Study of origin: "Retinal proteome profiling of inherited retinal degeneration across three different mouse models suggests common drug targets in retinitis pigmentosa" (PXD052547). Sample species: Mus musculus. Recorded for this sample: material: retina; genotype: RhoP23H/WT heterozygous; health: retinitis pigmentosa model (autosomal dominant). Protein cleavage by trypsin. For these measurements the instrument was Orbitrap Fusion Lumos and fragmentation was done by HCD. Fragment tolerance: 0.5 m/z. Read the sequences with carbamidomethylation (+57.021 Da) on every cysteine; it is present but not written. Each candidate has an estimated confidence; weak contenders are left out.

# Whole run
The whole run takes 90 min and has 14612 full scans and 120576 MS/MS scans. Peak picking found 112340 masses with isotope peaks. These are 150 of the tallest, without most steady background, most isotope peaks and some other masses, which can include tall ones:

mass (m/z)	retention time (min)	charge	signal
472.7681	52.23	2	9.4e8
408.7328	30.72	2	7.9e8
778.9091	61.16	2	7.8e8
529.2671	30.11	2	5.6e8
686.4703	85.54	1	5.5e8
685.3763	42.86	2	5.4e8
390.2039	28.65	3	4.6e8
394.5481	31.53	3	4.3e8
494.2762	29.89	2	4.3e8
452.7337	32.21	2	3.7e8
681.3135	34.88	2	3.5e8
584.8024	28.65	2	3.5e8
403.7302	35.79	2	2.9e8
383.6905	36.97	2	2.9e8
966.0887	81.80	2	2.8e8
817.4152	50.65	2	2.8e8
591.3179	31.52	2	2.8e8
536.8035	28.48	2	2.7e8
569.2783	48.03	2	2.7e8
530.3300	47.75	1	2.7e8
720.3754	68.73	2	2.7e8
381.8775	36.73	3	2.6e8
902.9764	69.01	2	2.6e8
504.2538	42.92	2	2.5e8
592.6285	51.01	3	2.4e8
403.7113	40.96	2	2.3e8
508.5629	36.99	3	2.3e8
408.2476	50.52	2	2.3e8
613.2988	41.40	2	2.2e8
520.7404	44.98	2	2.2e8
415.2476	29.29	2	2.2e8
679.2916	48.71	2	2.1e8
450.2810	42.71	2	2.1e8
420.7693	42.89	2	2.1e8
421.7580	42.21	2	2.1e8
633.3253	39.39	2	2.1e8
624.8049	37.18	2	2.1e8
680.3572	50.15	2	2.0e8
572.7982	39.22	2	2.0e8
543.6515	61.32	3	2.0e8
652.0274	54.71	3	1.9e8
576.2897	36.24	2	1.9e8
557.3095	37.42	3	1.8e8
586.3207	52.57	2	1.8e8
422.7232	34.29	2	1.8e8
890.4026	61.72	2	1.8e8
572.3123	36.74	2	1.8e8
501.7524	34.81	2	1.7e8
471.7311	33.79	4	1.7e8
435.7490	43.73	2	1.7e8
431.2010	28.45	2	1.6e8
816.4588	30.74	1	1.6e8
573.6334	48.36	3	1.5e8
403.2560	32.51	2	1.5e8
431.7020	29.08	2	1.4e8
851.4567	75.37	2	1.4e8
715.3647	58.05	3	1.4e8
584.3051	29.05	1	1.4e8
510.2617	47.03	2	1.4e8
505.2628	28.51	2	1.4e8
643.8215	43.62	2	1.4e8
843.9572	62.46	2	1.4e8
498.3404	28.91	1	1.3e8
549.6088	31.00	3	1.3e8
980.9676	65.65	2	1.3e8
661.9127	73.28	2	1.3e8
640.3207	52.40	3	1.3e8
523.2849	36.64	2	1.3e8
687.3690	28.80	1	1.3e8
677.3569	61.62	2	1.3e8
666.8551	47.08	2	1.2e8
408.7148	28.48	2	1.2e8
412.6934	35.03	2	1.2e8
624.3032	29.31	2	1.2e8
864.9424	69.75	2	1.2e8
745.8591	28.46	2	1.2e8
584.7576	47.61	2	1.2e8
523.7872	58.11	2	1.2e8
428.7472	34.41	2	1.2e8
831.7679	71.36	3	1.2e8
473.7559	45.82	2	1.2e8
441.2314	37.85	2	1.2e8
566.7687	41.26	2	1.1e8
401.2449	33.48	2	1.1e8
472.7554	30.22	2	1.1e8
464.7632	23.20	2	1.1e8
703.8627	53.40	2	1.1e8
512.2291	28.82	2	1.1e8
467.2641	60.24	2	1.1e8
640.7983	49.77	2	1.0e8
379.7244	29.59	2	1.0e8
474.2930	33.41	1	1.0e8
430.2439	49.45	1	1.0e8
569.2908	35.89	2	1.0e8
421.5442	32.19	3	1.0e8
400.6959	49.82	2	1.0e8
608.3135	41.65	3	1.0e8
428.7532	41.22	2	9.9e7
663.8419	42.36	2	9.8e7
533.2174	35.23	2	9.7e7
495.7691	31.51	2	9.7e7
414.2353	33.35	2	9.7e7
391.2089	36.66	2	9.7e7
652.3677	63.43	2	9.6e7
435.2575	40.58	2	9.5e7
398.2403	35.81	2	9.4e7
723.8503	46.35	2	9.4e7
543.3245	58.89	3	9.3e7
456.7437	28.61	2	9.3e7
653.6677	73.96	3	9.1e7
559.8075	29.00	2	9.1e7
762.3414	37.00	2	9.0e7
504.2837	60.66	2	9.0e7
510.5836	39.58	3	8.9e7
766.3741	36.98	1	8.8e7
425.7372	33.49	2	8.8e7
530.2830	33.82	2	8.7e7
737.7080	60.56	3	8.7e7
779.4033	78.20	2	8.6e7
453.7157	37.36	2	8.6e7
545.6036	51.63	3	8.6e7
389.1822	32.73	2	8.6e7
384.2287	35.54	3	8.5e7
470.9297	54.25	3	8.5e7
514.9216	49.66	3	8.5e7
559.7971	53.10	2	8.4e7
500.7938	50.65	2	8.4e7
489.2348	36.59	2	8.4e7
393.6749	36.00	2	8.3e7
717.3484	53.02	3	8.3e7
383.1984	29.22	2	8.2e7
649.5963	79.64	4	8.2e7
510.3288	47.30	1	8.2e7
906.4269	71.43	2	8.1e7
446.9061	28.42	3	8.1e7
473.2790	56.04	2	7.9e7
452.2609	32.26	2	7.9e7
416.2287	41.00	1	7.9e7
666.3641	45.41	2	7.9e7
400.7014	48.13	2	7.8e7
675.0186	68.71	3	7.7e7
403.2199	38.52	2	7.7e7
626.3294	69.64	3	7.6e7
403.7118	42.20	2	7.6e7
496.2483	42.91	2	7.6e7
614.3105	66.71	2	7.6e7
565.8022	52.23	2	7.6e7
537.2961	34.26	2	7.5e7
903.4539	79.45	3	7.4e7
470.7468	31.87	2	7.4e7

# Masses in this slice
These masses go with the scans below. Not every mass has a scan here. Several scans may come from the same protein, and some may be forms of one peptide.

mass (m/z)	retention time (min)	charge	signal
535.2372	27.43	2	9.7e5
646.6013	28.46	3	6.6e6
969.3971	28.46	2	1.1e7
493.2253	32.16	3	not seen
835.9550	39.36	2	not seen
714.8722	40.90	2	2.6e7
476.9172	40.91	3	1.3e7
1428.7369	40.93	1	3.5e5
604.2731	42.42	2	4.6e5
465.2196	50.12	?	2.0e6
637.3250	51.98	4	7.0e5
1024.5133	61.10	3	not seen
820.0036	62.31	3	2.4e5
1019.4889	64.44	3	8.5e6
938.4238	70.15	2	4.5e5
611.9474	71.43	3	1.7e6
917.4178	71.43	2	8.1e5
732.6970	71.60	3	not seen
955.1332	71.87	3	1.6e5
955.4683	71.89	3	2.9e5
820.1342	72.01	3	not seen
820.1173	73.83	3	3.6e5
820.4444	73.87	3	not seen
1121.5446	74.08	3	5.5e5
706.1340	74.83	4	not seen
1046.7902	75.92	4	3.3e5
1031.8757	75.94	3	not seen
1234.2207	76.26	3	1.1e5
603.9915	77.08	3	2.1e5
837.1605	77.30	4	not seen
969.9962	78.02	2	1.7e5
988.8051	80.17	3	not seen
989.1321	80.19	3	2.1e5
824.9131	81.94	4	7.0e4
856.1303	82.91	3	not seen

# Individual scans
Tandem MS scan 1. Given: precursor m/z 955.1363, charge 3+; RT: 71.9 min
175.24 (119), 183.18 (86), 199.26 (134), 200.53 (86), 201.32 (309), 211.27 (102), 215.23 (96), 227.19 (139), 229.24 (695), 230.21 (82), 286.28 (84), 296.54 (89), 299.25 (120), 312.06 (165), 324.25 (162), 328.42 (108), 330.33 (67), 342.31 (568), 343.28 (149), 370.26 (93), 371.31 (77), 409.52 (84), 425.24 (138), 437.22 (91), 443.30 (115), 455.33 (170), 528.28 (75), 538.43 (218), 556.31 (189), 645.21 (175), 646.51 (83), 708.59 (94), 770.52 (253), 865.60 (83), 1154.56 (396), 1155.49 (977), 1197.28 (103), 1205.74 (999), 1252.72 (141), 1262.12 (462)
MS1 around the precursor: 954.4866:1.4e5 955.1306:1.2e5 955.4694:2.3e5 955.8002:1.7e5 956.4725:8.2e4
Peak identities: 175.24 [y1 +R], 312.06 [y2 +H], 425.24 [y3 +L], 645.21 [y5 +GY], 865.60 [y7 +GY], 1252.72 [y11], 1154.56 [y22 2+], 229.24 [b2 +EV], 342.31 [b3 +I], 455.33 [b4 +I], 556.31 [b5 +T], 211.27 [b2-H2O], 324.25 [b3-H2O], 437.22 [b4-H2O], 538.43 [b5-H2O], 201.32 [a2], 528.28 [a5]
Rank 1: EVIITPNSAWGGEGSLGCGIGYGYLHR, high
From: Golgi reassembly-stacking protein 2 (Gorasp2, Q99JX3)

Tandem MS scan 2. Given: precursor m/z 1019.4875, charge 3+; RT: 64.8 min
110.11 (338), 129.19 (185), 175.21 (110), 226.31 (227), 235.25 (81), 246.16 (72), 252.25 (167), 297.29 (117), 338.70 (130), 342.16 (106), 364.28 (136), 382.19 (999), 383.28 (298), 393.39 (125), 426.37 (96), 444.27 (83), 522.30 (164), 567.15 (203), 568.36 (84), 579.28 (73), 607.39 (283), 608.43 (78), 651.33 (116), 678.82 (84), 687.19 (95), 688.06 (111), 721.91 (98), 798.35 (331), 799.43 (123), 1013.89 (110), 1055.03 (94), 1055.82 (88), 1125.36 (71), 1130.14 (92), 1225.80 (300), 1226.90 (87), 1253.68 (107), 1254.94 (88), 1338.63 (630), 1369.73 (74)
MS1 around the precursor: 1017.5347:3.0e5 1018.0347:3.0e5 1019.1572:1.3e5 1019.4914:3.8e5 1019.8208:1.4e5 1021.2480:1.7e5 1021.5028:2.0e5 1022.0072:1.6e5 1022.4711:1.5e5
Peak identities: 175.21 [y1 +R], 246.16 [y2 +A], 393.39 [y3 +F], 522.30 [y4 +E], 651.33 [y5 +E], 798.35 [y6 +F], 1125.36 [y9 +N[Deamidated]LV], 1369.73 [y11 +DE], 1055.03 [y18 2+], 1225.80 [y21 2+ +PED], 382.19 [b3 +LMH], 607.39 [b5 +PQ], 1130.14 [b20 2+], 364.28 [b3-H2O], 721.91 [b13-H2O 2+], 579.28 [a5], 687.19 [b12 2+ or b6-NH3], 1013.89 [precursor-H2O 3+], 110.11 [immonium H], 383.28 [b3 isotope], 608.43 [b5 isotope], 799.43 [y6 isotope]
Rank 1: LMHPQPEDPAKESVQDEN[Deamidated]LVFEEFAR, moderate; LMHPQPEDPAKESVQ[Deamidated]DENLVFEEFAR, very low
From: S-arrestin (Sag, P20443)

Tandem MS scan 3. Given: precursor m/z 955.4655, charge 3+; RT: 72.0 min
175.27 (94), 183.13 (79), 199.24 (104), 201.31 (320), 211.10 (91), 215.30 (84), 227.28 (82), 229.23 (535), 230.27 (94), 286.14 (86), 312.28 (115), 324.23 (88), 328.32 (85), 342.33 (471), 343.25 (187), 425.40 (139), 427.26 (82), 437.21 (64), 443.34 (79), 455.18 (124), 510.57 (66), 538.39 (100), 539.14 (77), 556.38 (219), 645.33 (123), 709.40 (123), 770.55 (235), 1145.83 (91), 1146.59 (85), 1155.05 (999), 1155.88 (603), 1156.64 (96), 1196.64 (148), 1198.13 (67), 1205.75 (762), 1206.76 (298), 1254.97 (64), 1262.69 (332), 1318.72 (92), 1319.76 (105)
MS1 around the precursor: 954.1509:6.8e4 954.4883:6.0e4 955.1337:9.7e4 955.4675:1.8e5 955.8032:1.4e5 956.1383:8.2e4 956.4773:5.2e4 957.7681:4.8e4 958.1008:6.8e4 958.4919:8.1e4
Peak identities: 175.27 [y1 +R], 312.28 [y2 +H], 425.40 [y3 +L], 645.33 [y5 +GY], 1155.05 [y22 2+], 770.55 [y22 3+], 1205.75 [y23 2+ +T], 1318.72 [y25 2+ +II], 229.23 [b2 +EV], 342.33 [b3 +I], 556.38 [b5 +IT], 1196.64 [y23-H2O 2+], 211.10 [b2-H2O], 324.23 [b3-H2O], 437.21 [b4-H2O], 538.39 [b5-H2O], 201.31 [a2]
Rank 1: EVIITPN[Deamidated]SAWGGEGSLGCGIGYGYLHR, low
From: Golgi reassembly-stacking protein 2 (Gorasp2, Q99JX3), if the peptide is right

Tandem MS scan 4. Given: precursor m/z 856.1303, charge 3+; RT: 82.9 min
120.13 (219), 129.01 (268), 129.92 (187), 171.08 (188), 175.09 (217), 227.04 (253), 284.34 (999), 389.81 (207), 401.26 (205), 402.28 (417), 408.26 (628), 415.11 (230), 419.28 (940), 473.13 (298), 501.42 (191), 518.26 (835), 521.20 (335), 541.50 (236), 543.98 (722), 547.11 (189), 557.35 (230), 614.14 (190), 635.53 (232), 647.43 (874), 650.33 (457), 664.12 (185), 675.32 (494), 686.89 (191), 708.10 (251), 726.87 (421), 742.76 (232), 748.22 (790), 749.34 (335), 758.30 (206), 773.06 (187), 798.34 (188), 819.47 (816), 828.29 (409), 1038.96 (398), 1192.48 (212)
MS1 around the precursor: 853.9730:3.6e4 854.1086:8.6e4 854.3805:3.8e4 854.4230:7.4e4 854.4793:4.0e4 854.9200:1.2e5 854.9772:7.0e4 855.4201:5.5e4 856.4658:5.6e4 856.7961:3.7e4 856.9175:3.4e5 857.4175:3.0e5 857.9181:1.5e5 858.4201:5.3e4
Peak identities: 175.09 [y1 +R], 419.28 [y3 +PF], 518.26 [y4 +V], 647.43 [y5 +E], 748.22 [y6 +T], 819.47 [y7 +A], 171.08 [b3 2+ +VKL], 541.50 [b5 +TV], 401.26 [y3-H2O], 614.14 [b12-H2O 2+], 708.10 [b14-H2O 2+], 120.13 [immonium F], 749.34 [y6 isotope]
Rank 1: VKLTVSGFLGELTSSEVATEVPFR, high
From: S-arrestin (Sag, P20443)

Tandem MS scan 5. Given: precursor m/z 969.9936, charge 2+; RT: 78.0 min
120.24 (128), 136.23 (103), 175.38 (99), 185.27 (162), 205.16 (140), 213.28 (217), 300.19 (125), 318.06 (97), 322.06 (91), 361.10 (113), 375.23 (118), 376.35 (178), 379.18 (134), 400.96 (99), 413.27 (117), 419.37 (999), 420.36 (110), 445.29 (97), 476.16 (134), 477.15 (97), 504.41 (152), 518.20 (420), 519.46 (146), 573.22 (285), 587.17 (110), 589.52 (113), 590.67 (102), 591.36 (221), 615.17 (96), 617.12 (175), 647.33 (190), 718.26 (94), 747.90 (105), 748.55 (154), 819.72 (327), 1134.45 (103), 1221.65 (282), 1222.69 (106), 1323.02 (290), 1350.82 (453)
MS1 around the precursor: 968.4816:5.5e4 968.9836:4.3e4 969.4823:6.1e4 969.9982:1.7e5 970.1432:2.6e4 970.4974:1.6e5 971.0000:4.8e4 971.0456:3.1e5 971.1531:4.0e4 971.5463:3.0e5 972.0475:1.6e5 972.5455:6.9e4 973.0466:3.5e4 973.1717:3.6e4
Relative to scan 4, the neutral mass is about 627.40 Da lighter. The peaks in common include that scan's y1, y3, y4, y5, y6 and y7.
Peak identities: 175.38 [y1 +R], 322.06 [y2 +F], 419.37 [y3 +P], 518.20 [y4 +V], 647.33 [y5 +E], 748.55 [y6 +T], 819.72 [y7 +A], 1134.45 [y10 +SEV], 1221.65 [y11 +S], 205.16 [b2 +GF], 318.06 [b3 +L], 375.23 [b4 +G], 504.41 [b5 +E], 718.26 [b7 +LT], 300.19 [b3-H2O], 476.16 [a5], 589.52 [a6], 120.24 [immonium F], 420.36 [y3 isotope], 1222.69 [y11 isotope]
Rank 1: GFLGELTSSEVATEVPFR, very high
From: S-arrestin (Sag, P20443)

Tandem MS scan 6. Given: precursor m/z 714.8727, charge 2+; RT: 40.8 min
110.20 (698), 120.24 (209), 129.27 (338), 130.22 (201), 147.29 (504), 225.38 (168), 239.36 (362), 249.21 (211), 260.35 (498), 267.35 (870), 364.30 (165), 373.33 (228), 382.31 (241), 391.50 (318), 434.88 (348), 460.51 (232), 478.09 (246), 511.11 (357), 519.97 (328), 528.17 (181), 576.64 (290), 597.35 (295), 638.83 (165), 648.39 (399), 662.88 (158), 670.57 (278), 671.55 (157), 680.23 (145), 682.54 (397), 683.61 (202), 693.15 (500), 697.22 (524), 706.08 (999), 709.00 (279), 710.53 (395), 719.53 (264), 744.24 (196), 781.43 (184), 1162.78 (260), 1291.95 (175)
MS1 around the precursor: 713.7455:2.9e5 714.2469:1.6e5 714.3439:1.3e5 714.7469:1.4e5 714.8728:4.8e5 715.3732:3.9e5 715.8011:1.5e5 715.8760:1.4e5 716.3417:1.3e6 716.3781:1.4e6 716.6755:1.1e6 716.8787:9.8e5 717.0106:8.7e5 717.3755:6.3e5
Peak identities: 147.29 [y1 +K], 260.35 [y2 +I], 373.33 [y3 +I], 648.39 [y6 +SST], 719.53 [y7 +A], 1162.78 [y11], 1291.95 [y12 +E], 267.35 [b2 +HE], 382.31 [b3 +D], 597.35 [b5 +TN], 710.53 [b6 +L], 781.43 [b7 +A], 391.50 [b7 2+], 434.88 [b8 2+ +S], 129.27 [y1-H2O], 249.21 [b2-H2O], 364.30 [b3-H2O], 239.36 [a2], 706.08 [precursor-H2O 2+]
Rank 1: HEDTNLASSTIIK, very high
From: S-arrestin (Sag, P20443)

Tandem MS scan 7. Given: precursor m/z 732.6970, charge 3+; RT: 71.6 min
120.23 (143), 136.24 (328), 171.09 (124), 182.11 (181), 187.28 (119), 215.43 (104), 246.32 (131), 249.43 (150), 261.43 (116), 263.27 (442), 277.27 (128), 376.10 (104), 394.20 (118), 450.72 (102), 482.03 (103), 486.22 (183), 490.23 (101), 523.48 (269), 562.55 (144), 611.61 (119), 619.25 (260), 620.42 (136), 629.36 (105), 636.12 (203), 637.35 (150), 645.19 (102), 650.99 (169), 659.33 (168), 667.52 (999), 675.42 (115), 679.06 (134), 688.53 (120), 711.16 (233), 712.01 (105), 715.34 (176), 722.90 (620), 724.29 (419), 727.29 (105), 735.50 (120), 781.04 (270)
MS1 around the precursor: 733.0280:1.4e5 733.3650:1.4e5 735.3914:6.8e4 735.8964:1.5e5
Peak identities: 619.25 [y11 2+], 667.52 [y12 2+ +P], 781.04 [y14 2+ +VQ], 263.27 [b2 +DM[Oxidation]], 394.20 [b3 +M], 523.48 [b4 +E], 735.50 [b6 +LV], 120.23 [immonium F]
Rank 1: DM[Oxidation]MELVQPSISGVDLDKFR, high
From: Secretagogin (Scgn, Q91WD9)

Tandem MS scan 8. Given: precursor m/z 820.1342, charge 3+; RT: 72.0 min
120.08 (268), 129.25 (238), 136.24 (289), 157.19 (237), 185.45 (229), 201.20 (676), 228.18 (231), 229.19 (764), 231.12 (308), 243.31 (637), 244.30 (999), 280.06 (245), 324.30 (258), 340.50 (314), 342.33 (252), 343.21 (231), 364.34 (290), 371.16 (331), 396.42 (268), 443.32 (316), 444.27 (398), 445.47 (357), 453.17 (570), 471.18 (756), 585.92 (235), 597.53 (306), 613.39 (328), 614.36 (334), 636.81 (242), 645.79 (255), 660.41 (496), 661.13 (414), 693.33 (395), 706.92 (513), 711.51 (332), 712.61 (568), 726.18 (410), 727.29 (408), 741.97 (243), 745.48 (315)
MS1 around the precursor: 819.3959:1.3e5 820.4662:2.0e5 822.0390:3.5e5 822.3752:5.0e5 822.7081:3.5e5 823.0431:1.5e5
Peak identities: 244.30 [y2 +PK], 443.32 [y4 +AQ], 613.39 [y6 +GI], 706.92 [y13 2+], 229.19 [b2 +EV], 342.33 [b3 +I], 471.18 [b4 +E], 636.81 [b11 2+], 693.33 [b12 2+ +L], 129.25 [y1-H2O], 324.30 [b3-H2O], 201.20 [a2], 120.08 [immonium F]
Rank 1: EVIELPVKHPELFEALGIAQPK isolated at M+1, high
From: 26S proteasome regulatory subunit 8 (Psmc5, P62196)

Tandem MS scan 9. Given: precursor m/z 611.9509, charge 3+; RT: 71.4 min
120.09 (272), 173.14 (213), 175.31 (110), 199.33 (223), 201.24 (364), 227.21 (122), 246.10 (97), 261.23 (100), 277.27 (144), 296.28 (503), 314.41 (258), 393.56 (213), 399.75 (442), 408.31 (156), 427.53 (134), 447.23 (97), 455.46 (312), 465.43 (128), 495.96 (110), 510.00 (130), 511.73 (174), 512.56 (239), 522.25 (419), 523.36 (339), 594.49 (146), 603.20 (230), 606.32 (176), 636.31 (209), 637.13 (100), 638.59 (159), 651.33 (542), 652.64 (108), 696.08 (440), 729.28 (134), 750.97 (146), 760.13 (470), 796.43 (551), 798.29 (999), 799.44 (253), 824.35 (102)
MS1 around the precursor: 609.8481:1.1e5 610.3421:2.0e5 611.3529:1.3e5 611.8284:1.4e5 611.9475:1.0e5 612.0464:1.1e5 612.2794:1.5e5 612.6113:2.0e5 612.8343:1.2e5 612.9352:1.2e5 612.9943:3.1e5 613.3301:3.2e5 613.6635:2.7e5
Peak identities: 175.31 [y1 +R], 246.10 [y2 +A], 522.25 [y4 +EF], 651.33 [y5 +E], 798.29 [y6 +F], 399.75 [y6 2+], 638.59 [y10 2+], 696.08 [y11 2+ +D], 760.13 [y12 2+ +Q], 824.35 [b7], 750.97 [y12-H2O 2+], 510.00 [b9-H2O 2+], 606.32 [precursor-H2O 3+], 120.09 [immonium F], 799.44 [y6 isotope]
Rank 1: ESVQDENLVFEEFAR, carrying a sodium ion in place of a proton (+21.982 Da) at an undetermined site, high
From: S-arrestin (Sag, P20443)

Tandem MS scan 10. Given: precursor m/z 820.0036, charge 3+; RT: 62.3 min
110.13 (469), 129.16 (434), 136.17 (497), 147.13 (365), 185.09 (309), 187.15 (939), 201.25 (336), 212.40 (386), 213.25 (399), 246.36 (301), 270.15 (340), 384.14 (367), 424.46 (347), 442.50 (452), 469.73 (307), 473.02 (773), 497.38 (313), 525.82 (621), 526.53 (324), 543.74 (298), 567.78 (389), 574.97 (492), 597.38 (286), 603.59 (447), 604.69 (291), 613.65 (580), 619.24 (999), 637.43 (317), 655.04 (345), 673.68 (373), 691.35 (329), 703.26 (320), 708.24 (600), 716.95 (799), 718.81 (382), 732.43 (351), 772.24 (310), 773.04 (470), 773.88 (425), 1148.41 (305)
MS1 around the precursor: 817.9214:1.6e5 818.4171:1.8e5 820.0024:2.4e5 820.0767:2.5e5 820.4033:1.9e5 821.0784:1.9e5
Peak identities: 147.13 [y1 +K], 619.24 [y6], 732.43 [y7 +I], 1148.41 [y11], 574.97 [y11 2+], 384.14 [b3 +DMH], 772.24 [b7], 525.82 [b9 2+ +YN[Deamidated]], 129.16 [y1-H2O], 110.13 [immonium H], 136.17 [immonium Y]
Rank 1: DMHGDSEYN[Deamidated]IM[Oxidation]FGPDICGPGTK, moderate; DMHGDSEYNIM[Oxidation]FGPDICGPGTK isolated at M+1, very low
From: Calreticulin (Calr, P14211), if the peptide is right

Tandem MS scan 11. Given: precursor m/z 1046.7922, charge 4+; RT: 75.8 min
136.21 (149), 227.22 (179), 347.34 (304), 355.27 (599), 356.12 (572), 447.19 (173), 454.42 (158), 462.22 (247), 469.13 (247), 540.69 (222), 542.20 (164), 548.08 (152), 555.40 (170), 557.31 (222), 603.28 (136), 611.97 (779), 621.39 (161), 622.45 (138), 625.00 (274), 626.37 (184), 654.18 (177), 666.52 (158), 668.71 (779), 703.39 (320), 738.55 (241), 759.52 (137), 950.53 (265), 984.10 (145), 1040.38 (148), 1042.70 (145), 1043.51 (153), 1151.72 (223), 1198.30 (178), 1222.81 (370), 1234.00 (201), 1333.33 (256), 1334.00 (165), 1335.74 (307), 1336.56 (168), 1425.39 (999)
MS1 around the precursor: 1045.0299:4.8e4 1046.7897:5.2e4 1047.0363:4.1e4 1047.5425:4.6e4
Peak identities: 447.19 [y3 +HYK], 738.55 [y5 +YQ], 984.10 [y16 2+], 1040.38 [y17 2+ +L], 1234.00 [y21 2+], 1333.33 [y23 2+ +PT], 950.53 [y25 3+ +PS], 355.27 [b3 +KII], 666.52 [b6 +PTL], 548.08 [b10 2+], 1222.81 [b11 +Q], 611.97 [b11 2+], 1335.74 [b12 +L], 668.71 [b12 2+], 557.31 [y4-H2O], 1425.39 [y25 2+ or y11], 136.21 [immonium Y], 1336.56 [b12 isotope]
Rank 1: KIIPTLEEGLQLPSPTATSQLPLESDAVECLN[Deamidated]YQHYK, low; KIIPTLEEGLQLPSPTATSQLPLESDAVECLNYQHYK isolated at M+1, very low; KIIPTLEEGLQLPSPTATSQLPLESDAVECLNYQ[Deamidated]HYK, very low
From: Heterogeneous nuclear ribonucleoprotein K (Hnrnpk, P61979), if the peptide is right

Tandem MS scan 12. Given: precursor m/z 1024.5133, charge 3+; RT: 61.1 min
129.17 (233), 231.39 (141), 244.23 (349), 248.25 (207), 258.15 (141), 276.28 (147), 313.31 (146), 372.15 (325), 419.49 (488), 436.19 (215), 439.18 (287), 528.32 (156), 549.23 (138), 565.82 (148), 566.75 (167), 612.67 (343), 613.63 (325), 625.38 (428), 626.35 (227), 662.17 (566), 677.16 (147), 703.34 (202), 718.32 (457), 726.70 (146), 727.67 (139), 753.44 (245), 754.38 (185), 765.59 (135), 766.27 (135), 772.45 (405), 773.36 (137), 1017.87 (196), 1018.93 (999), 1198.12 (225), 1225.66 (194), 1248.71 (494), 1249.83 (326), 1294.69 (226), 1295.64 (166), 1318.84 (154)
Peak identities: 372.15 [y3 +PQK], 528.32 [y4 +R], 772.45 [y6 +PF], 1248.71 [y11], 703.34 [y13 2+ +GV], 753.44 [y14 2+ +T], 276.28 [b2 +QF], 436.19 [b3 +C], 549.23 [b4 +L], 677.16 [b5 +Q], 129.17 [y1-H2O], 1225.66 [b10-NH3], 248.25 [a2], 258.15 [b2-H2O or y2-NH3], 1249.83 [y11 isotope]
Rank 1: QFCLQNAQHDPLLTGVSSSTNPFRPQK isolated at M+1, very low; QFCLQNAQHDPLLTGVSSSTN[Deamidated]PFRPQK, very low; QFCLQNAQ[Deamidated]HDPLLTGVSSSTNPFRPQK, very low
From: Guanine nucleotide-binding protein G(I)/G(S)/G(O) subunit gamma-5 (Gng5, Q80SZ7), if the peptide is right

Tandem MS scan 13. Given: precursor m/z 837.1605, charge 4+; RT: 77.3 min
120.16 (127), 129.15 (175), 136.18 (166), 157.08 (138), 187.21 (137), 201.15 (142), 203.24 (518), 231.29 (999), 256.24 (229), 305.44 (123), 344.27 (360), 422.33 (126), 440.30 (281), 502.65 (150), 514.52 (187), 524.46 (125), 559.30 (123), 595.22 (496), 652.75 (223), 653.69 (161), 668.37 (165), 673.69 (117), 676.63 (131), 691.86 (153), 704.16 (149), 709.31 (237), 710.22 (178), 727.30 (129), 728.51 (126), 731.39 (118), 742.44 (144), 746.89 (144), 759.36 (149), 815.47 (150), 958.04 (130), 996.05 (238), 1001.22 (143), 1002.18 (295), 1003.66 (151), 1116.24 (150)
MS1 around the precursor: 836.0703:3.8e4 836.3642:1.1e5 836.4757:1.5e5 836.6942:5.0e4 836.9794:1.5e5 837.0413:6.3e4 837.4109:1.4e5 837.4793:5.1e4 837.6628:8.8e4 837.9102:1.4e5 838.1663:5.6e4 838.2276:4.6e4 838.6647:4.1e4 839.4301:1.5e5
Peak identities: 305.44 [y3 +GTK], 727.30 [y6 +FFQ], 231.29 [b2 +MV], 344.27 [b3 +I], 668.37 [b7], 815.47 [b15 2+], 129.15 [y1-H2O], 709.31 [y6-H2O], 203.24 [a2], 1116.24 [b21 2+ or y20-H2O 2+], 120.16 [immonium F], 136.18 [immonium Y]
Rank 1: MVIPGGIDVNTYLQKPSQGMTSADDFFQGTK, high
From: Dihydropyrimidinase-related protein 1 (Crmp1, P97427)

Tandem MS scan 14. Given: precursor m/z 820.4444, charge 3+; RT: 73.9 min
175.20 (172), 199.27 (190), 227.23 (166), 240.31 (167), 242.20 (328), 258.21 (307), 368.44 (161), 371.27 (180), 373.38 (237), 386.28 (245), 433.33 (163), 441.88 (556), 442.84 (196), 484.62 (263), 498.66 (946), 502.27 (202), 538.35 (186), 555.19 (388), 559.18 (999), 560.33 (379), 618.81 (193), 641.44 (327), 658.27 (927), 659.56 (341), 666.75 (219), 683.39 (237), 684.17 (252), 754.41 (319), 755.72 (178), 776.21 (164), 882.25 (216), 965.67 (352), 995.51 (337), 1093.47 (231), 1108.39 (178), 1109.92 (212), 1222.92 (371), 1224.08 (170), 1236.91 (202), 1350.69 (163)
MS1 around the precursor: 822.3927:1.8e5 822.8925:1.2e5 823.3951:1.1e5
Peak identities: 175.20 [y1 +R], 373.38 [y3 +VV], 502.27 [y4 +E], 559.18 [y5 +G], 658.27 [y6 +V], 965.67 [y9 +GSY], 1093.47 [y10 +Q], 1350.69 [y12 +QE], 227.23 [b2 +LL], 641.44 [b5 +REE], 754.41 [b6 +L], 882.25 [b7 +Q], 441.88 [b7 2+], 995.51 [b8 +L], 498.66 [b8 2+], 555.19 [b9 2+ +L], 1236.91 [b10 +Q], 618.81 [b10 2+], 683.39 [b11 2+ +E], 776.21 [b13 2+ +QG], 538.35 [y10-H2O 2+], 666.75 [y12-H2O 2+], 199.27 [a2], 560.33 [y5 isotope]
Rank 1: LLREELQLLQEQGSYVGEVVR isolated at M+1, moderate; LLREELQLLQEQ[Deamidated]GSYVGEVVR, very low
From: 26S proteasome regulatory subunit 8 (Psmc5, P62196)

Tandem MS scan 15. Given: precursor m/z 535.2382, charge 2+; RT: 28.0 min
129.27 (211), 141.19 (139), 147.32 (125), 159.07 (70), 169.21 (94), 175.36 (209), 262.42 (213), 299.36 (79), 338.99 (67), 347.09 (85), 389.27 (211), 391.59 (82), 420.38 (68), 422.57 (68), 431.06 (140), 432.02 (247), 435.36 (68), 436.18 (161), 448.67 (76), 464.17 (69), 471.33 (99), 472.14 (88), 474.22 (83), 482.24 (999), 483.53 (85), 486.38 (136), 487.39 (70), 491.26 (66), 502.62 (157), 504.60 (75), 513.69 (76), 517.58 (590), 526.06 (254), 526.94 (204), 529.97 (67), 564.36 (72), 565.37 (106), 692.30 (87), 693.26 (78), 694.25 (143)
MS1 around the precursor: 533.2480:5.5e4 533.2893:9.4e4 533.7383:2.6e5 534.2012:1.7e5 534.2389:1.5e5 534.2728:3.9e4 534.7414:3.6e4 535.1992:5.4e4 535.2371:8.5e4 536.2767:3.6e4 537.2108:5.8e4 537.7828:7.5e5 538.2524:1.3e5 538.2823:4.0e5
Peak identities: 175.36 [y1 +R], 262.42 [y2 +S], 474.22 [y4 +DP], 471.33 [y8 2+], 482.24 [b4], 464.17 [b4-H2O], 694.25 [b6-NH3]
Rank 1: QHESNDPSR, high
From: Heat shock protein beta-9 (Hspb9, Q9DAM3)

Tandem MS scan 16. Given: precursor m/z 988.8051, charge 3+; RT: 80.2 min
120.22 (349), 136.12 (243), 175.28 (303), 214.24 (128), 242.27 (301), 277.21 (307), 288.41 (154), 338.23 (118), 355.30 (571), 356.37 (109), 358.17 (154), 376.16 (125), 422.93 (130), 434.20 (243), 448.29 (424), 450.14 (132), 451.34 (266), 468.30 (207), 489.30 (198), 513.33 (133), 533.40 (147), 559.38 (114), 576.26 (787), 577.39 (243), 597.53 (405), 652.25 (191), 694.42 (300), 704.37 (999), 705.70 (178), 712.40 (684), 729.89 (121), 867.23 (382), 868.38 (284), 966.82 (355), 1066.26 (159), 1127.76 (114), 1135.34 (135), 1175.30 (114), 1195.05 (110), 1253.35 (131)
Peak identities: 175.28 [y1 +R], 288.41 [y2 +L], 448.29 [y3 +C], 576.26 [y4 +Q], 704.37 [y5 +Q], 867.23 [y6 +Y], 434.20 [y6 2+], 966.82 [y7 +V], 533.40 [y8 2+ +V], 242.27 [b2 +QL], 355.30 [b3 +I], 468.30 [b4 +I], 597.53 [b5 +E], 712.40 [b6 +D], 1195.05 [b20 2+], 559.38 [y4-NH3], 338.23 [b3-NH3], 451.34 [b4-NH3], 694.42 [b6-H2O], 214.24 [a2], 120.22 [immonium F], 136.12 [immonium Y], 356.37 [b3 isotope], 577.39 [y4 isotope]
Rank 1: QLIIEDPYYGNDSDFEVVYQQCLR, high
From: Low molecular weight phosphotyrosine protein phosphatase (Acp1, Q9D358)

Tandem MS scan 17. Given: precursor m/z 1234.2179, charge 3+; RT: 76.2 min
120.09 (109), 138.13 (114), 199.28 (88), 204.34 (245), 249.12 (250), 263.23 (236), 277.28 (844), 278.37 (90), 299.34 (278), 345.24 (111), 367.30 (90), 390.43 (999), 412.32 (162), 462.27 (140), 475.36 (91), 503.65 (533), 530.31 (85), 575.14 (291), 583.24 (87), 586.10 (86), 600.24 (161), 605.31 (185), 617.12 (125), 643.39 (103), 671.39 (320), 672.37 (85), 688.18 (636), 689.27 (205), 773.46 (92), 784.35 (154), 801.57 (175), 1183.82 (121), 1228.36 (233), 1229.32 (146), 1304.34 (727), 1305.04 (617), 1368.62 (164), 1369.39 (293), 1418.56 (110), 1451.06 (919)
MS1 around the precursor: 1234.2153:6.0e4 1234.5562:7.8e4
Peak identities: 605.31 [y5], 1418.56 [y12], 1304.34 [y21 2+], 1368.62 [y22 2+ +E], 277.28 [b2 +FE], 390.43 [b3 +I], 503.65 [b4 +I], 688.18 [b6 +NA], 801.57 [b7 +I], 671.39 [b6-NH3], 249.12 [a2], 773.46 [a7], 1228.36 [precursor-H2O 3+], 120.09 [immonium F], 672.37 [b6-NH3 isotope], 689.27 [b6 isotope]
Rank 1: FEIINAIYEPTEEECEWKPDEEDEVSEELK isolated at M+1, low; FEIIN[Deamidated]AIYEPTEEECEWKPDEEDEVSEELK, very low
From: Nucleosome assembly protein 1-like 1 (Nap1l1, P28656), if the peptide is right

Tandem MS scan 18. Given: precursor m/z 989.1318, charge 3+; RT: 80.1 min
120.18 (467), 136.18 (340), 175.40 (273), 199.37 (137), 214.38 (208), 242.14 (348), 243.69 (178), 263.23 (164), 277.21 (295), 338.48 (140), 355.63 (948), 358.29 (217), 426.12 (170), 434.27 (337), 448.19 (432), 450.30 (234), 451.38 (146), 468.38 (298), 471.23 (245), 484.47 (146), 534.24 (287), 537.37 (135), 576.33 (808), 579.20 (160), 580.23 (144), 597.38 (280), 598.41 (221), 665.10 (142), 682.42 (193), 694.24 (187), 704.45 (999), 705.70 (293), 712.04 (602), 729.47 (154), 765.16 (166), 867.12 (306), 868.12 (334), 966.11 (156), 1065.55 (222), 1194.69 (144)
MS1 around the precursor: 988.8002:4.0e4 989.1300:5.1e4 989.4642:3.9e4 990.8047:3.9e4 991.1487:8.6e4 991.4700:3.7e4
Peak identities: 448.19 [y3 +CLR], 576.33 [y4 +Q], 704.45 [y5 +Q], 867.12 [y6 +Y], 434.27 [y6 2+], 1065.55 [y8 +VV], 1194.69 [y9 +E], 242.14 [b2 +QL], 468.38 [b4 +II], 597.38 [b5 +E], 450.30 [b4-H2O], 120.18 [immonium F], 136.18 [immonium Y]
Rank 1: QLIIEDPYYGNDSDFEVVYQQCLR isolated at M+1, high
From: Low molecular weight phosphotyrosine protein phosphatase (Acp1, Q9D358)

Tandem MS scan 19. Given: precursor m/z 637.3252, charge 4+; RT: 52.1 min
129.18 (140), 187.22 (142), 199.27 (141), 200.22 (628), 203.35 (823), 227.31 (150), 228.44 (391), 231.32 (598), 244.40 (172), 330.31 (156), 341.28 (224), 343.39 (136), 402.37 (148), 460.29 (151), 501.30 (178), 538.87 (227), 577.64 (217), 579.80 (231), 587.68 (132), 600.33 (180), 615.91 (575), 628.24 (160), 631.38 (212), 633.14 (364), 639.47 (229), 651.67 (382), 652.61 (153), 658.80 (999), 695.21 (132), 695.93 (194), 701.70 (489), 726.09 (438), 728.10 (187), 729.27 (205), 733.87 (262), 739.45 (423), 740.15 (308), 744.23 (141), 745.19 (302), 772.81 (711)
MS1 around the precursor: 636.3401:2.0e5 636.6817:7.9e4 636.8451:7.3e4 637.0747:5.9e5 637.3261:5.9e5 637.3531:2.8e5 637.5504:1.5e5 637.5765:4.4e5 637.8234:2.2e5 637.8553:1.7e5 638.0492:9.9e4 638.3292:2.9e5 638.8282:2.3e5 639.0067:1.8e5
Peak identities: none
Rank 1: none found

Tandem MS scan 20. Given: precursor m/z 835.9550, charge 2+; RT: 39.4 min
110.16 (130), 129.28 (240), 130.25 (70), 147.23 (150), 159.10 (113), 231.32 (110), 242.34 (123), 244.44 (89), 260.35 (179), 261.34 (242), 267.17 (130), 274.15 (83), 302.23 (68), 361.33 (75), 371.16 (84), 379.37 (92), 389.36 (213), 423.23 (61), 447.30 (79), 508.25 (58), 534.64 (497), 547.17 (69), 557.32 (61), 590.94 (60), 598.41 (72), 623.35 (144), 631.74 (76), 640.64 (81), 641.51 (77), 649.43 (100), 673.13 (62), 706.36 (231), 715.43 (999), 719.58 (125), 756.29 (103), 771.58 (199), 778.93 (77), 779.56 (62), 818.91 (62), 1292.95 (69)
Compared with scan 6, this peptide measures about 242.16 Da heavier. Recurring here: scan 6's y1, y2 and y7.
Peak identities: 147.23 [y1 +K], 260.35 [y2 +I], 719.58 [y7], 1292.95 [y12], 715.43 [y13 2+ +H], 779.56 [y14 2+ +K], 242.34 [b2 +IK], 379.37 [b3 +H], 623.35 [b5 +ED], 129.28 [y1-H2O], 361.33 [b3-H2O], 110.16 [immonium H]
Rank 1: IKHEDTN[Deamidated]LASSTIIK, moderate
From: S-arrestin (Sag, P20443), if the peptide is right

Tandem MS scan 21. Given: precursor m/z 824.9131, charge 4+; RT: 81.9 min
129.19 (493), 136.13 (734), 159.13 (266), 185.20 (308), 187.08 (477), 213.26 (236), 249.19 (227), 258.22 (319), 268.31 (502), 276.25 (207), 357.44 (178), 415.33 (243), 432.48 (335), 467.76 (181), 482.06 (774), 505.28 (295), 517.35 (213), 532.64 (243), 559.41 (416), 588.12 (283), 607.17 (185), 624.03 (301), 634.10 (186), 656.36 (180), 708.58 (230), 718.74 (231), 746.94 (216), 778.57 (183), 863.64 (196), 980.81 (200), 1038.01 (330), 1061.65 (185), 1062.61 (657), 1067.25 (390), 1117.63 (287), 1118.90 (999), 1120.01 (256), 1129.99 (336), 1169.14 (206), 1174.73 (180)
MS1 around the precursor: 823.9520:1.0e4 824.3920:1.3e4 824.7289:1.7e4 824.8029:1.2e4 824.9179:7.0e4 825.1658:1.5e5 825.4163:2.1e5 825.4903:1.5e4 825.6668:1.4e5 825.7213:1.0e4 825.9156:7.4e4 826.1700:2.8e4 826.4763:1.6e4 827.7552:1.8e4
Peak identities: none
Rank 1: not identified

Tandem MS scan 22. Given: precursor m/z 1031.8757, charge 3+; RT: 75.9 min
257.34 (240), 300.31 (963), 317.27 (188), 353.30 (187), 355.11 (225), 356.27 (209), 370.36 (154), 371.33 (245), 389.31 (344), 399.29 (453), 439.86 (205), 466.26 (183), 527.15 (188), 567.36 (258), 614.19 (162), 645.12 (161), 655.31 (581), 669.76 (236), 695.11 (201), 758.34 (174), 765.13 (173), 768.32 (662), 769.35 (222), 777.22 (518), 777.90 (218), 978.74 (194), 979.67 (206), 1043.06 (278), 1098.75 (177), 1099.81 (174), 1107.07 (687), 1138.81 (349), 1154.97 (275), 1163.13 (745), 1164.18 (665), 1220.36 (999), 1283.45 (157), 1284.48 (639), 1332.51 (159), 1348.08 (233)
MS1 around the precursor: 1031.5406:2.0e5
Peak identities: 317.27 [y3 +AAR], 567.36 [y5 +HL], 777.22 [y7 +PL], 389.31 [y7 2+], 439.86 [y8 2+ +T], 1098.75 [y10 +GY], 1043.06 [y21 2+], 1107.07 [y22 2+ +Q], 1220.36 [y24 2+ +LL], 1284.48 [y25 2+ +Q], 1348.08 [y26 2+ +Q], 300.31 [b3 +ADI], 399.29 [b4 +V], 527.15 [b5 +Q], 655.31 [b6 +Q], 768.32 [b7 +L], 1332.51 [b26 2+], 371.33 [a4], 769.35 [b7 isotope]
Rank 1: ADIVQQLLQQGASPN[Deamidated]AATTSGYTPLHLAAR, low; ADIVQQLLQQ[Deamidated]GASPNAATTSGYTPLHLAAR, low; ADIVQQLLQ[Deamidated]QGASPNAATTSGYTPLHLAAR, very low
From: Ankyrin-3 (Ank3, G5E8K5)

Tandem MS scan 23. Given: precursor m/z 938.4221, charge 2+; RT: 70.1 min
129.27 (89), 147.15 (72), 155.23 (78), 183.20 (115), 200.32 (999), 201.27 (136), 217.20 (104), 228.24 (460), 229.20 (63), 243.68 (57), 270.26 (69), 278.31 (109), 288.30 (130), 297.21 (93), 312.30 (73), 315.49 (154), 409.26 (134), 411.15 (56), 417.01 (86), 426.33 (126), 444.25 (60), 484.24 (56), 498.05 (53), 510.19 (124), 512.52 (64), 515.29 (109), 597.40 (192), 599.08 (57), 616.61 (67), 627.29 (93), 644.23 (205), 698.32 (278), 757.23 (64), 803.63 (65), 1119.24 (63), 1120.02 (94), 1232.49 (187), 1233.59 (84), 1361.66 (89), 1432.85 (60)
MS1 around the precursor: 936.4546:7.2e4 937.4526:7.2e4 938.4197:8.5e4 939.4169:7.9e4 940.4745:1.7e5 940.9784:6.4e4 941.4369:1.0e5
Peak identities: 147.15 [y1 +K], 278.31 [y2 +M], 409.26 [y3 +M], 510.19 [y4 +T], 597.40 [y5 +S], 698.32 [y6 +T], 1232.49 [y10], 1361.66 [y11 +E], 1432.85 [y12 +A], 228.24 [b2 +NI], 315.49 [b3 +S], 444.25 [b4 +E], 515.29 [b5 +A], 644.23 [b6 +E], 757.23 [b7 +L], 129.27 [y1-H2O], 297.21 [b3-H2O], 426.33 [b4-H2O], 498.05 [b5-NH3], 627.29 [b6-NH3], 200.32 [a2], 1233.59 [y10 isotope]
Rank 1: NISEAELEEYTSTMMK, very high
From: Secretagogin (Scgn, Q91WD9)

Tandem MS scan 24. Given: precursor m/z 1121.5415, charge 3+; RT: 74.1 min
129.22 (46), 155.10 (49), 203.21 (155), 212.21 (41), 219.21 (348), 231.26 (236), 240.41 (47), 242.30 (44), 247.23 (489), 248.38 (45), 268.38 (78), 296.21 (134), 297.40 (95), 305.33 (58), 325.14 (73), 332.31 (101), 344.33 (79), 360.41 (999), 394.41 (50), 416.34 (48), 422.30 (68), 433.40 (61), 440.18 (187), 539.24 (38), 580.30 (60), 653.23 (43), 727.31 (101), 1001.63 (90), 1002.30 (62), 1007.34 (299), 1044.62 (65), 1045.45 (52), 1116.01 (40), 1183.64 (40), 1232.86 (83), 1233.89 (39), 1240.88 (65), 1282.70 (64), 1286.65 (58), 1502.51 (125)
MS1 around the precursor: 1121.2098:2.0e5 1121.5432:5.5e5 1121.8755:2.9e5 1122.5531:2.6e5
Peak identities: 305.33 [y3 +GTK], 433.40 [y4 +Q], 580.30 [y5 +F], 727.31 [y6 +F], 1232.86 [y22 2+], 1282.70 [y23 2+ +V], 1502.51 [y28 2+], 247.23 [b2 +M[Oxidation]V], 360.41 [b3 +I], 129.22 [y1-H2O], 231.26 [y2-NH3], 416.34 [y4-NH3], 219.21 [a2], 332.31 [a3]
Rank 1: M[Oxidation]VIPGGIDVN[Deamidated]TYLQKPSQGMTSADDFFQGTK, very low; M[Oxidation]VIPGGIDVNTYLQKPSQGMTSADDFFQGTK isolated at M+1, very low; M[Oxidation]VIPGGIDVNTYLQKPSQ[Deamidated]GMTSADDFFQGTK, very low; M[Oxidation]VIPGGIDVNTYLQ[Deamidated]KPSQGMTSADDFFQGTK, very low
From: Dihydropyrimidinase-related protein 1 (Crmp1, P97427), if the peptide is right

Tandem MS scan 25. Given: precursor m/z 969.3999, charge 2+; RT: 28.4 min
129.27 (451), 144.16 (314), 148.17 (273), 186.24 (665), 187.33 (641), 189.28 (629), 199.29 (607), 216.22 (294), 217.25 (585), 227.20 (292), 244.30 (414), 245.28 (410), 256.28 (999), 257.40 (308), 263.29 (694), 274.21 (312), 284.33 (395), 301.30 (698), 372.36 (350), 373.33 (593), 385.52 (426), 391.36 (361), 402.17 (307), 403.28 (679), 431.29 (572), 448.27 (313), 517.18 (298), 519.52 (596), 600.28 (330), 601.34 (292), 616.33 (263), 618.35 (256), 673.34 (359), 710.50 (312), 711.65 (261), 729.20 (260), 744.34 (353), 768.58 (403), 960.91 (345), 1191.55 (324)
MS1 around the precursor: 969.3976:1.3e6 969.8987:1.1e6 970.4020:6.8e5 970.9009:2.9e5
Peak identities: 148.17 [y1 +E], 263.29 [y2 +D], 391.36 [y3 +Q], 448.27 [y4 +G], 519.52 [y5 +A], 1191.55 [y11], 768.58 [y14 2+ +NTE], 217.25 [b2 +DT], 274.21 [b3 +G], 403.28 [b4 +E], 517.18 [b5 +N], 618.35 [b6 +T], 710.50 [b13 2+], 616.33 [y6-H2O], 199.29 [b2-H2O], 256.28 [b3-H2O], 189.28 [a2]
Rank 1: DTGENTEGKKDEDAGQDE, very high
From: S-arrestin (Sag, P20443)

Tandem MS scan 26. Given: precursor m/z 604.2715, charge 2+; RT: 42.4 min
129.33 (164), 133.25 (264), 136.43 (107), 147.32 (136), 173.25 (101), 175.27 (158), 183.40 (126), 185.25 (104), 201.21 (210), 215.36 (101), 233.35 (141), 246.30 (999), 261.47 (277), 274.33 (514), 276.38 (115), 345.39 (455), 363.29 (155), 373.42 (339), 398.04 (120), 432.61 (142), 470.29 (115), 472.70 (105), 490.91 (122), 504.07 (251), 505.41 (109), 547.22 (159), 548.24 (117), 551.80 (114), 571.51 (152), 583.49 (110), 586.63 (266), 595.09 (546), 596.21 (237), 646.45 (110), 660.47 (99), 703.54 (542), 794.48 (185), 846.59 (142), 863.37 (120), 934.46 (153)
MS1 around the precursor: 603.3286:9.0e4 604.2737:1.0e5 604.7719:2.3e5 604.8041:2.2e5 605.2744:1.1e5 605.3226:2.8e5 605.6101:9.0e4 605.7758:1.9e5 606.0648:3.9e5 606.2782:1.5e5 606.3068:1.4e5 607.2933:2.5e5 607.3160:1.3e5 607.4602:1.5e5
Peak identities: 175.27 [y1 +R], 276.38 [y2 +T], 373.42 [y3 +P], 646.45 [y5 +CL], 703.54 [y6 +G], 432.61 [y7 2+ +C], 934.46 [y8 +A], 274.33 [b2 +CL], 345.39 [b3 +A], 505.41 [b4 +C], 133.25 [a1], 246.30 [a2], 595.09 [precursor-H2O 2+]
Rank 1: CLACGCLPTR, very high
From: Retinol dehydrogenase (Rdh8, D3Z6W3)

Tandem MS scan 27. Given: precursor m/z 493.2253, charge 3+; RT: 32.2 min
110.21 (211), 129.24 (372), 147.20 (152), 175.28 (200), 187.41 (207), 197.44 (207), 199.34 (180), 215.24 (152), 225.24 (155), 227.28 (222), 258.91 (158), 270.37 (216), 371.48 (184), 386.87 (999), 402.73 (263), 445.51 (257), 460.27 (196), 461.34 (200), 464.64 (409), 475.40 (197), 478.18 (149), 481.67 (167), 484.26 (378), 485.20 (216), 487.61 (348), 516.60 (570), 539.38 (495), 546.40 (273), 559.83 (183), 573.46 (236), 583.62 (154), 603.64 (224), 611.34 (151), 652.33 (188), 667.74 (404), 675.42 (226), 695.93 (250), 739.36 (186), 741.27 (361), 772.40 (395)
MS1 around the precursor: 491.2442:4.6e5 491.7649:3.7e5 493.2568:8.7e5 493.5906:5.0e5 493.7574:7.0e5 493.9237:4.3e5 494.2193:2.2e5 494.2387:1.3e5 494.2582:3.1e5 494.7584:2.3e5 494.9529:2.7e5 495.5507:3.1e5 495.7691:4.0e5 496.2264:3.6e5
Peak identities: none
Rank 1: no peptide assigned

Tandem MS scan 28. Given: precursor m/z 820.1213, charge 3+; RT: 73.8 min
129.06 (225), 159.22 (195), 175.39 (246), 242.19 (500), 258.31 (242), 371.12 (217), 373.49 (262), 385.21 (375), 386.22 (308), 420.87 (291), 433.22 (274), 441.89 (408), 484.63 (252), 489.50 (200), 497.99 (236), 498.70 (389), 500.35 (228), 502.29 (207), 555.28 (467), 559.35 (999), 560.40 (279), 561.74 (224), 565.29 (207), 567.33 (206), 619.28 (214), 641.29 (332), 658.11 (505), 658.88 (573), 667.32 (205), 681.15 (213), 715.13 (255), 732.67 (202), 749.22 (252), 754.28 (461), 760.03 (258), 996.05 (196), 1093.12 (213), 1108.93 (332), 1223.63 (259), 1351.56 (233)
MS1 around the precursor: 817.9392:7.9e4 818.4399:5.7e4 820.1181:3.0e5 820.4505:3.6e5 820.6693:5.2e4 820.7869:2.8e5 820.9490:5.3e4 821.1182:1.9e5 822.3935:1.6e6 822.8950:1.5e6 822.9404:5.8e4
Peak identities: 175.39 [y1 +R], 373.49 [y3 +VV], 502.29 [y4 +E], 559.35 [y5 +G], 732.67 [y13 2+], 641.29 [b5], 754.28 [b6 +L], 441.89 [b7 2+ +Q], 498.70 [b8 2+ +L], 1108.93 [b9 +L], 555.28 [b9 2+], 619.28 [b10 2+ +Q], 1093.12 [b19 2+], 560.40 [y5 isotope]
Rank 1: LLREELQLLQEQGSYVGEVVR, very high
From: 26S proteasome regulatory subunit 8 (Psmc5, P62196)

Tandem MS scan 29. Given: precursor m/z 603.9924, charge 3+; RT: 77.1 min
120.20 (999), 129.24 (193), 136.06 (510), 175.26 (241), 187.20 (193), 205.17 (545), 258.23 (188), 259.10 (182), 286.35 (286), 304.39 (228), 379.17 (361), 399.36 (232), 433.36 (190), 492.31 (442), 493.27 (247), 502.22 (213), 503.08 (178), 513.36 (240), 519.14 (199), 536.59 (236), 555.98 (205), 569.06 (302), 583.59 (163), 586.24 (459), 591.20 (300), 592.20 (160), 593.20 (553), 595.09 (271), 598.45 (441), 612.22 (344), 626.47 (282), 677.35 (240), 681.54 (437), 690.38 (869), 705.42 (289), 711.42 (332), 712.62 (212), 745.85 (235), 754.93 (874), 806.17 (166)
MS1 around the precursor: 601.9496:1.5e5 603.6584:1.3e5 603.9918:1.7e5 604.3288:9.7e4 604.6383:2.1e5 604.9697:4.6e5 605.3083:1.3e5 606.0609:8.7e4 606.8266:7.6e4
Peak identities: 175.26 [y1 +R], 379.17 [y3 +GF], 492.31 [y4 +L], 591.20 [y5 +V], 705.42 [y6 +N], 258.23 [b2 +QE], 513.36 [b5 +LAA], 612.22 [b6 +V], 711.42 [b7 +V], 502.22 [b9 2+ +YE], 120.20 [immonium F], 136.06 [immonium Y]
Rank 1: QELAAVVYETNVLGFR isolated at M+1, very high
From: Tubby-related protein 1 (Tulp1, Q9Z273)

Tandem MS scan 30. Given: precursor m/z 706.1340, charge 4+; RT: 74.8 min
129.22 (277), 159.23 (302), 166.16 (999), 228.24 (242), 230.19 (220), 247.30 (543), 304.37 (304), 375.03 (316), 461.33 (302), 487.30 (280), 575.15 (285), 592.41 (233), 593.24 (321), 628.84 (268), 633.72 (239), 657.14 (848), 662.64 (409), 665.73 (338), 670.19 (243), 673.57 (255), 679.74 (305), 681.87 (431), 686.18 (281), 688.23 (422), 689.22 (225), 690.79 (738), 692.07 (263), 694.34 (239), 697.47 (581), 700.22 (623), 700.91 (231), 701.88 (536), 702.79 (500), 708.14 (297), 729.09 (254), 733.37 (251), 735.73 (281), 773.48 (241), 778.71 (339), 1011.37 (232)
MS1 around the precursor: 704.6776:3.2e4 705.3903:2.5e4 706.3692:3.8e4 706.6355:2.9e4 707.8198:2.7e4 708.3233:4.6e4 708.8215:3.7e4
Peak identities: 487.30 [y5], 657.14 [y13 2+], 247.30 [b2 +VM[Oxidation]], 304.37 [b3 +G], 375.03 [b4 +A], 679.74 [b19 3+], 129.22 [y1-H2O], 701.88 [precursor-H2O 4+]
Rank 1: VM[Oxidation]GALNTVVENLHDPDKVSSVLALVGK, high
From: Cytoglobin (Cygb, Q9CX80)

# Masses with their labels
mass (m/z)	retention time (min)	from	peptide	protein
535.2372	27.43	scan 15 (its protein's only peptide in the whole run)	QHESNDPSR	Hspb9 (rests on one peptide)
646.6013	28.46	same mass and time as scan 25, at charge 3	DTGENTEGKKDEDAGQDE	Sag
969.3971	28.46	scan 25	DTGENTEGKKDEDAGQDE	Sag
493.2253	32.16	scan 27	not assigned	-
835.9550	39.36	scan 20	IKHEDTN[Deamidated]LASSTIIK (uncertain)	Sag, if the peptide is right
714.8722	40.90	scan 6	HEDTNLASSTIIK	Sag
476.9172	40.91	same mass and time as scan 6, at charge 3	HEDTNLASSTIIK	Sag
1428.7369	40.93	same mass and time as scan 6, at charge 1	HEDTNLASSTIIK	Sag
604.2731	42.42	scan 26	CLACGCLPTR	Rdh8
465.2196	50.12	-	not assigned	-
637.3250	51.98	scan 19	not assigned	-
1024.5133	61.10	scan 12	QFCLQNAQHDPLLTGVSSSTNPFRPQK isolated at M+1 (only a guess)	Gng5, if the peptide is right
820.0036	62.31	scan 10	DMHGDSEYN[Deamidated]IM[Oxidation]FGPDICGPGTK (uncertain)	Calr, if the peptide is right
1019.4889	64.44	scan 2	LMHPQPEDPAKESVQDEN[Deamidated]LVFEEFAR (site uncertain)	Sag
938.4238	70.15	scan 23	NISEAELEEYTSTMMK	Scgn
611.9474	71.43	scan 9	ESVQDENLVFEEFAR with a sodium ion in place of a proton (+21.982 Da) (unlocalised)	Sag
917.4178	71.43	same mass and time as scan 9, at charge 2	ESVQDENLVFEEFAR and a sodium ion in place of a proton (+21.982 Da), position not fixed by the fragments	Sag
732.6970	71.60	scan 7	DM[Oxidation]MELVQPSISGVDLDKFR	Scgn
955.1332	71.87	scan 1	EVIITPNSAWGGEGSLGCGIGYGYLHR	Gorasp2
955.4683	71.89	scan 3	EVIITPN[Deamidated]SAWGGEGSLGCGIGYGYLHR (only a guess)	Gorasp2, if the peptide is right
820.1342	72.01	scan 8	EVIELPVKHPELFEALGIAQPK isolated at M+1	Psmc5
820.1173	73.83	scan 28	LLREELQLLQEQGSYVGEVVR	Psmc5
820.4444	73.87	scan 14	LLREELQLLQEQGSYVGEVVR isolated at M+1 (uncertain)	Psmc5
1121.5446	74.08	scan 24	M[Oxidation]VIPGGIDVN[Deamidated]TYLQKPSQGMTSADDFFQGTK (only a guess)	Crmp1, if the peptide is right
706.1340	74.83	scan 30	VM[Oxidation]GALNTVVENLHDPDKVSSVLALVGK	Cygb
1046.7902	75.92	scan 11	KIIPTLEEGLQLPSPTATSQLPLESDAVECLN[Deamidated]YQHYK (uncertain)	Hnrnpk, if the peptide is right
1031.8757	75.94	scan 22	ADIVQQLLQQGASPN[Deamidated]AATTSGYTPLHLAAR (site uncertain)	Ank3
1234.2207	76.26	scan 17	FEIINAIYEPTEEECEWKPDEEDEVSEELK isolated at M+1 (uncertain)	Nap1l1, if the peptide is right
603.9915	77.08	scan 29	QELAAVVYETNVLGFR isolated at M+1	Tulp1
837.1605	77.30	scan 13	MVIPGGIDVNTYLQKPSQGMTSADDFFQGTK	Crmp1
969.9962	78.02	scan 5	GFLGELTSSEVATEVPFR	Sag
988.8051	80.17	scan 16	QLIIEDPYYGNDSDFEVVYQQCLR	Acp1
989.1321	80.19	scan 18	QLIIEDPYYGNDSDFEVVYQQCLR isolated at M+1	Acp1
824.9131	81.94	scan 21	not assigned	-
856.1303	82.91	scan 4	VKLTVSGFLGELTSSEVATEVPFR	Sag

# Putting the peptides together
- Scans 2, 4, 5, 6, 9 and 25: 6 peptides of S-arrestin (Sag, P20443). These scans cover residues 302-314, 332-381 and 386-403 of its 403 residues. Scan 20 may belong here too.
- Scans 7 and 23: 2 peptides of Secretagogin (Scgn, Q91WD9). These scans cover residues 144-159 and 228-246 of its 276 residues.
- Scans 8, 14 and 28: 2 peptides of 26S proteasome regulatory subunit 8 (Psmc5, P62196). These scans cover residues 58-78 and 163-184 of its 406 residues.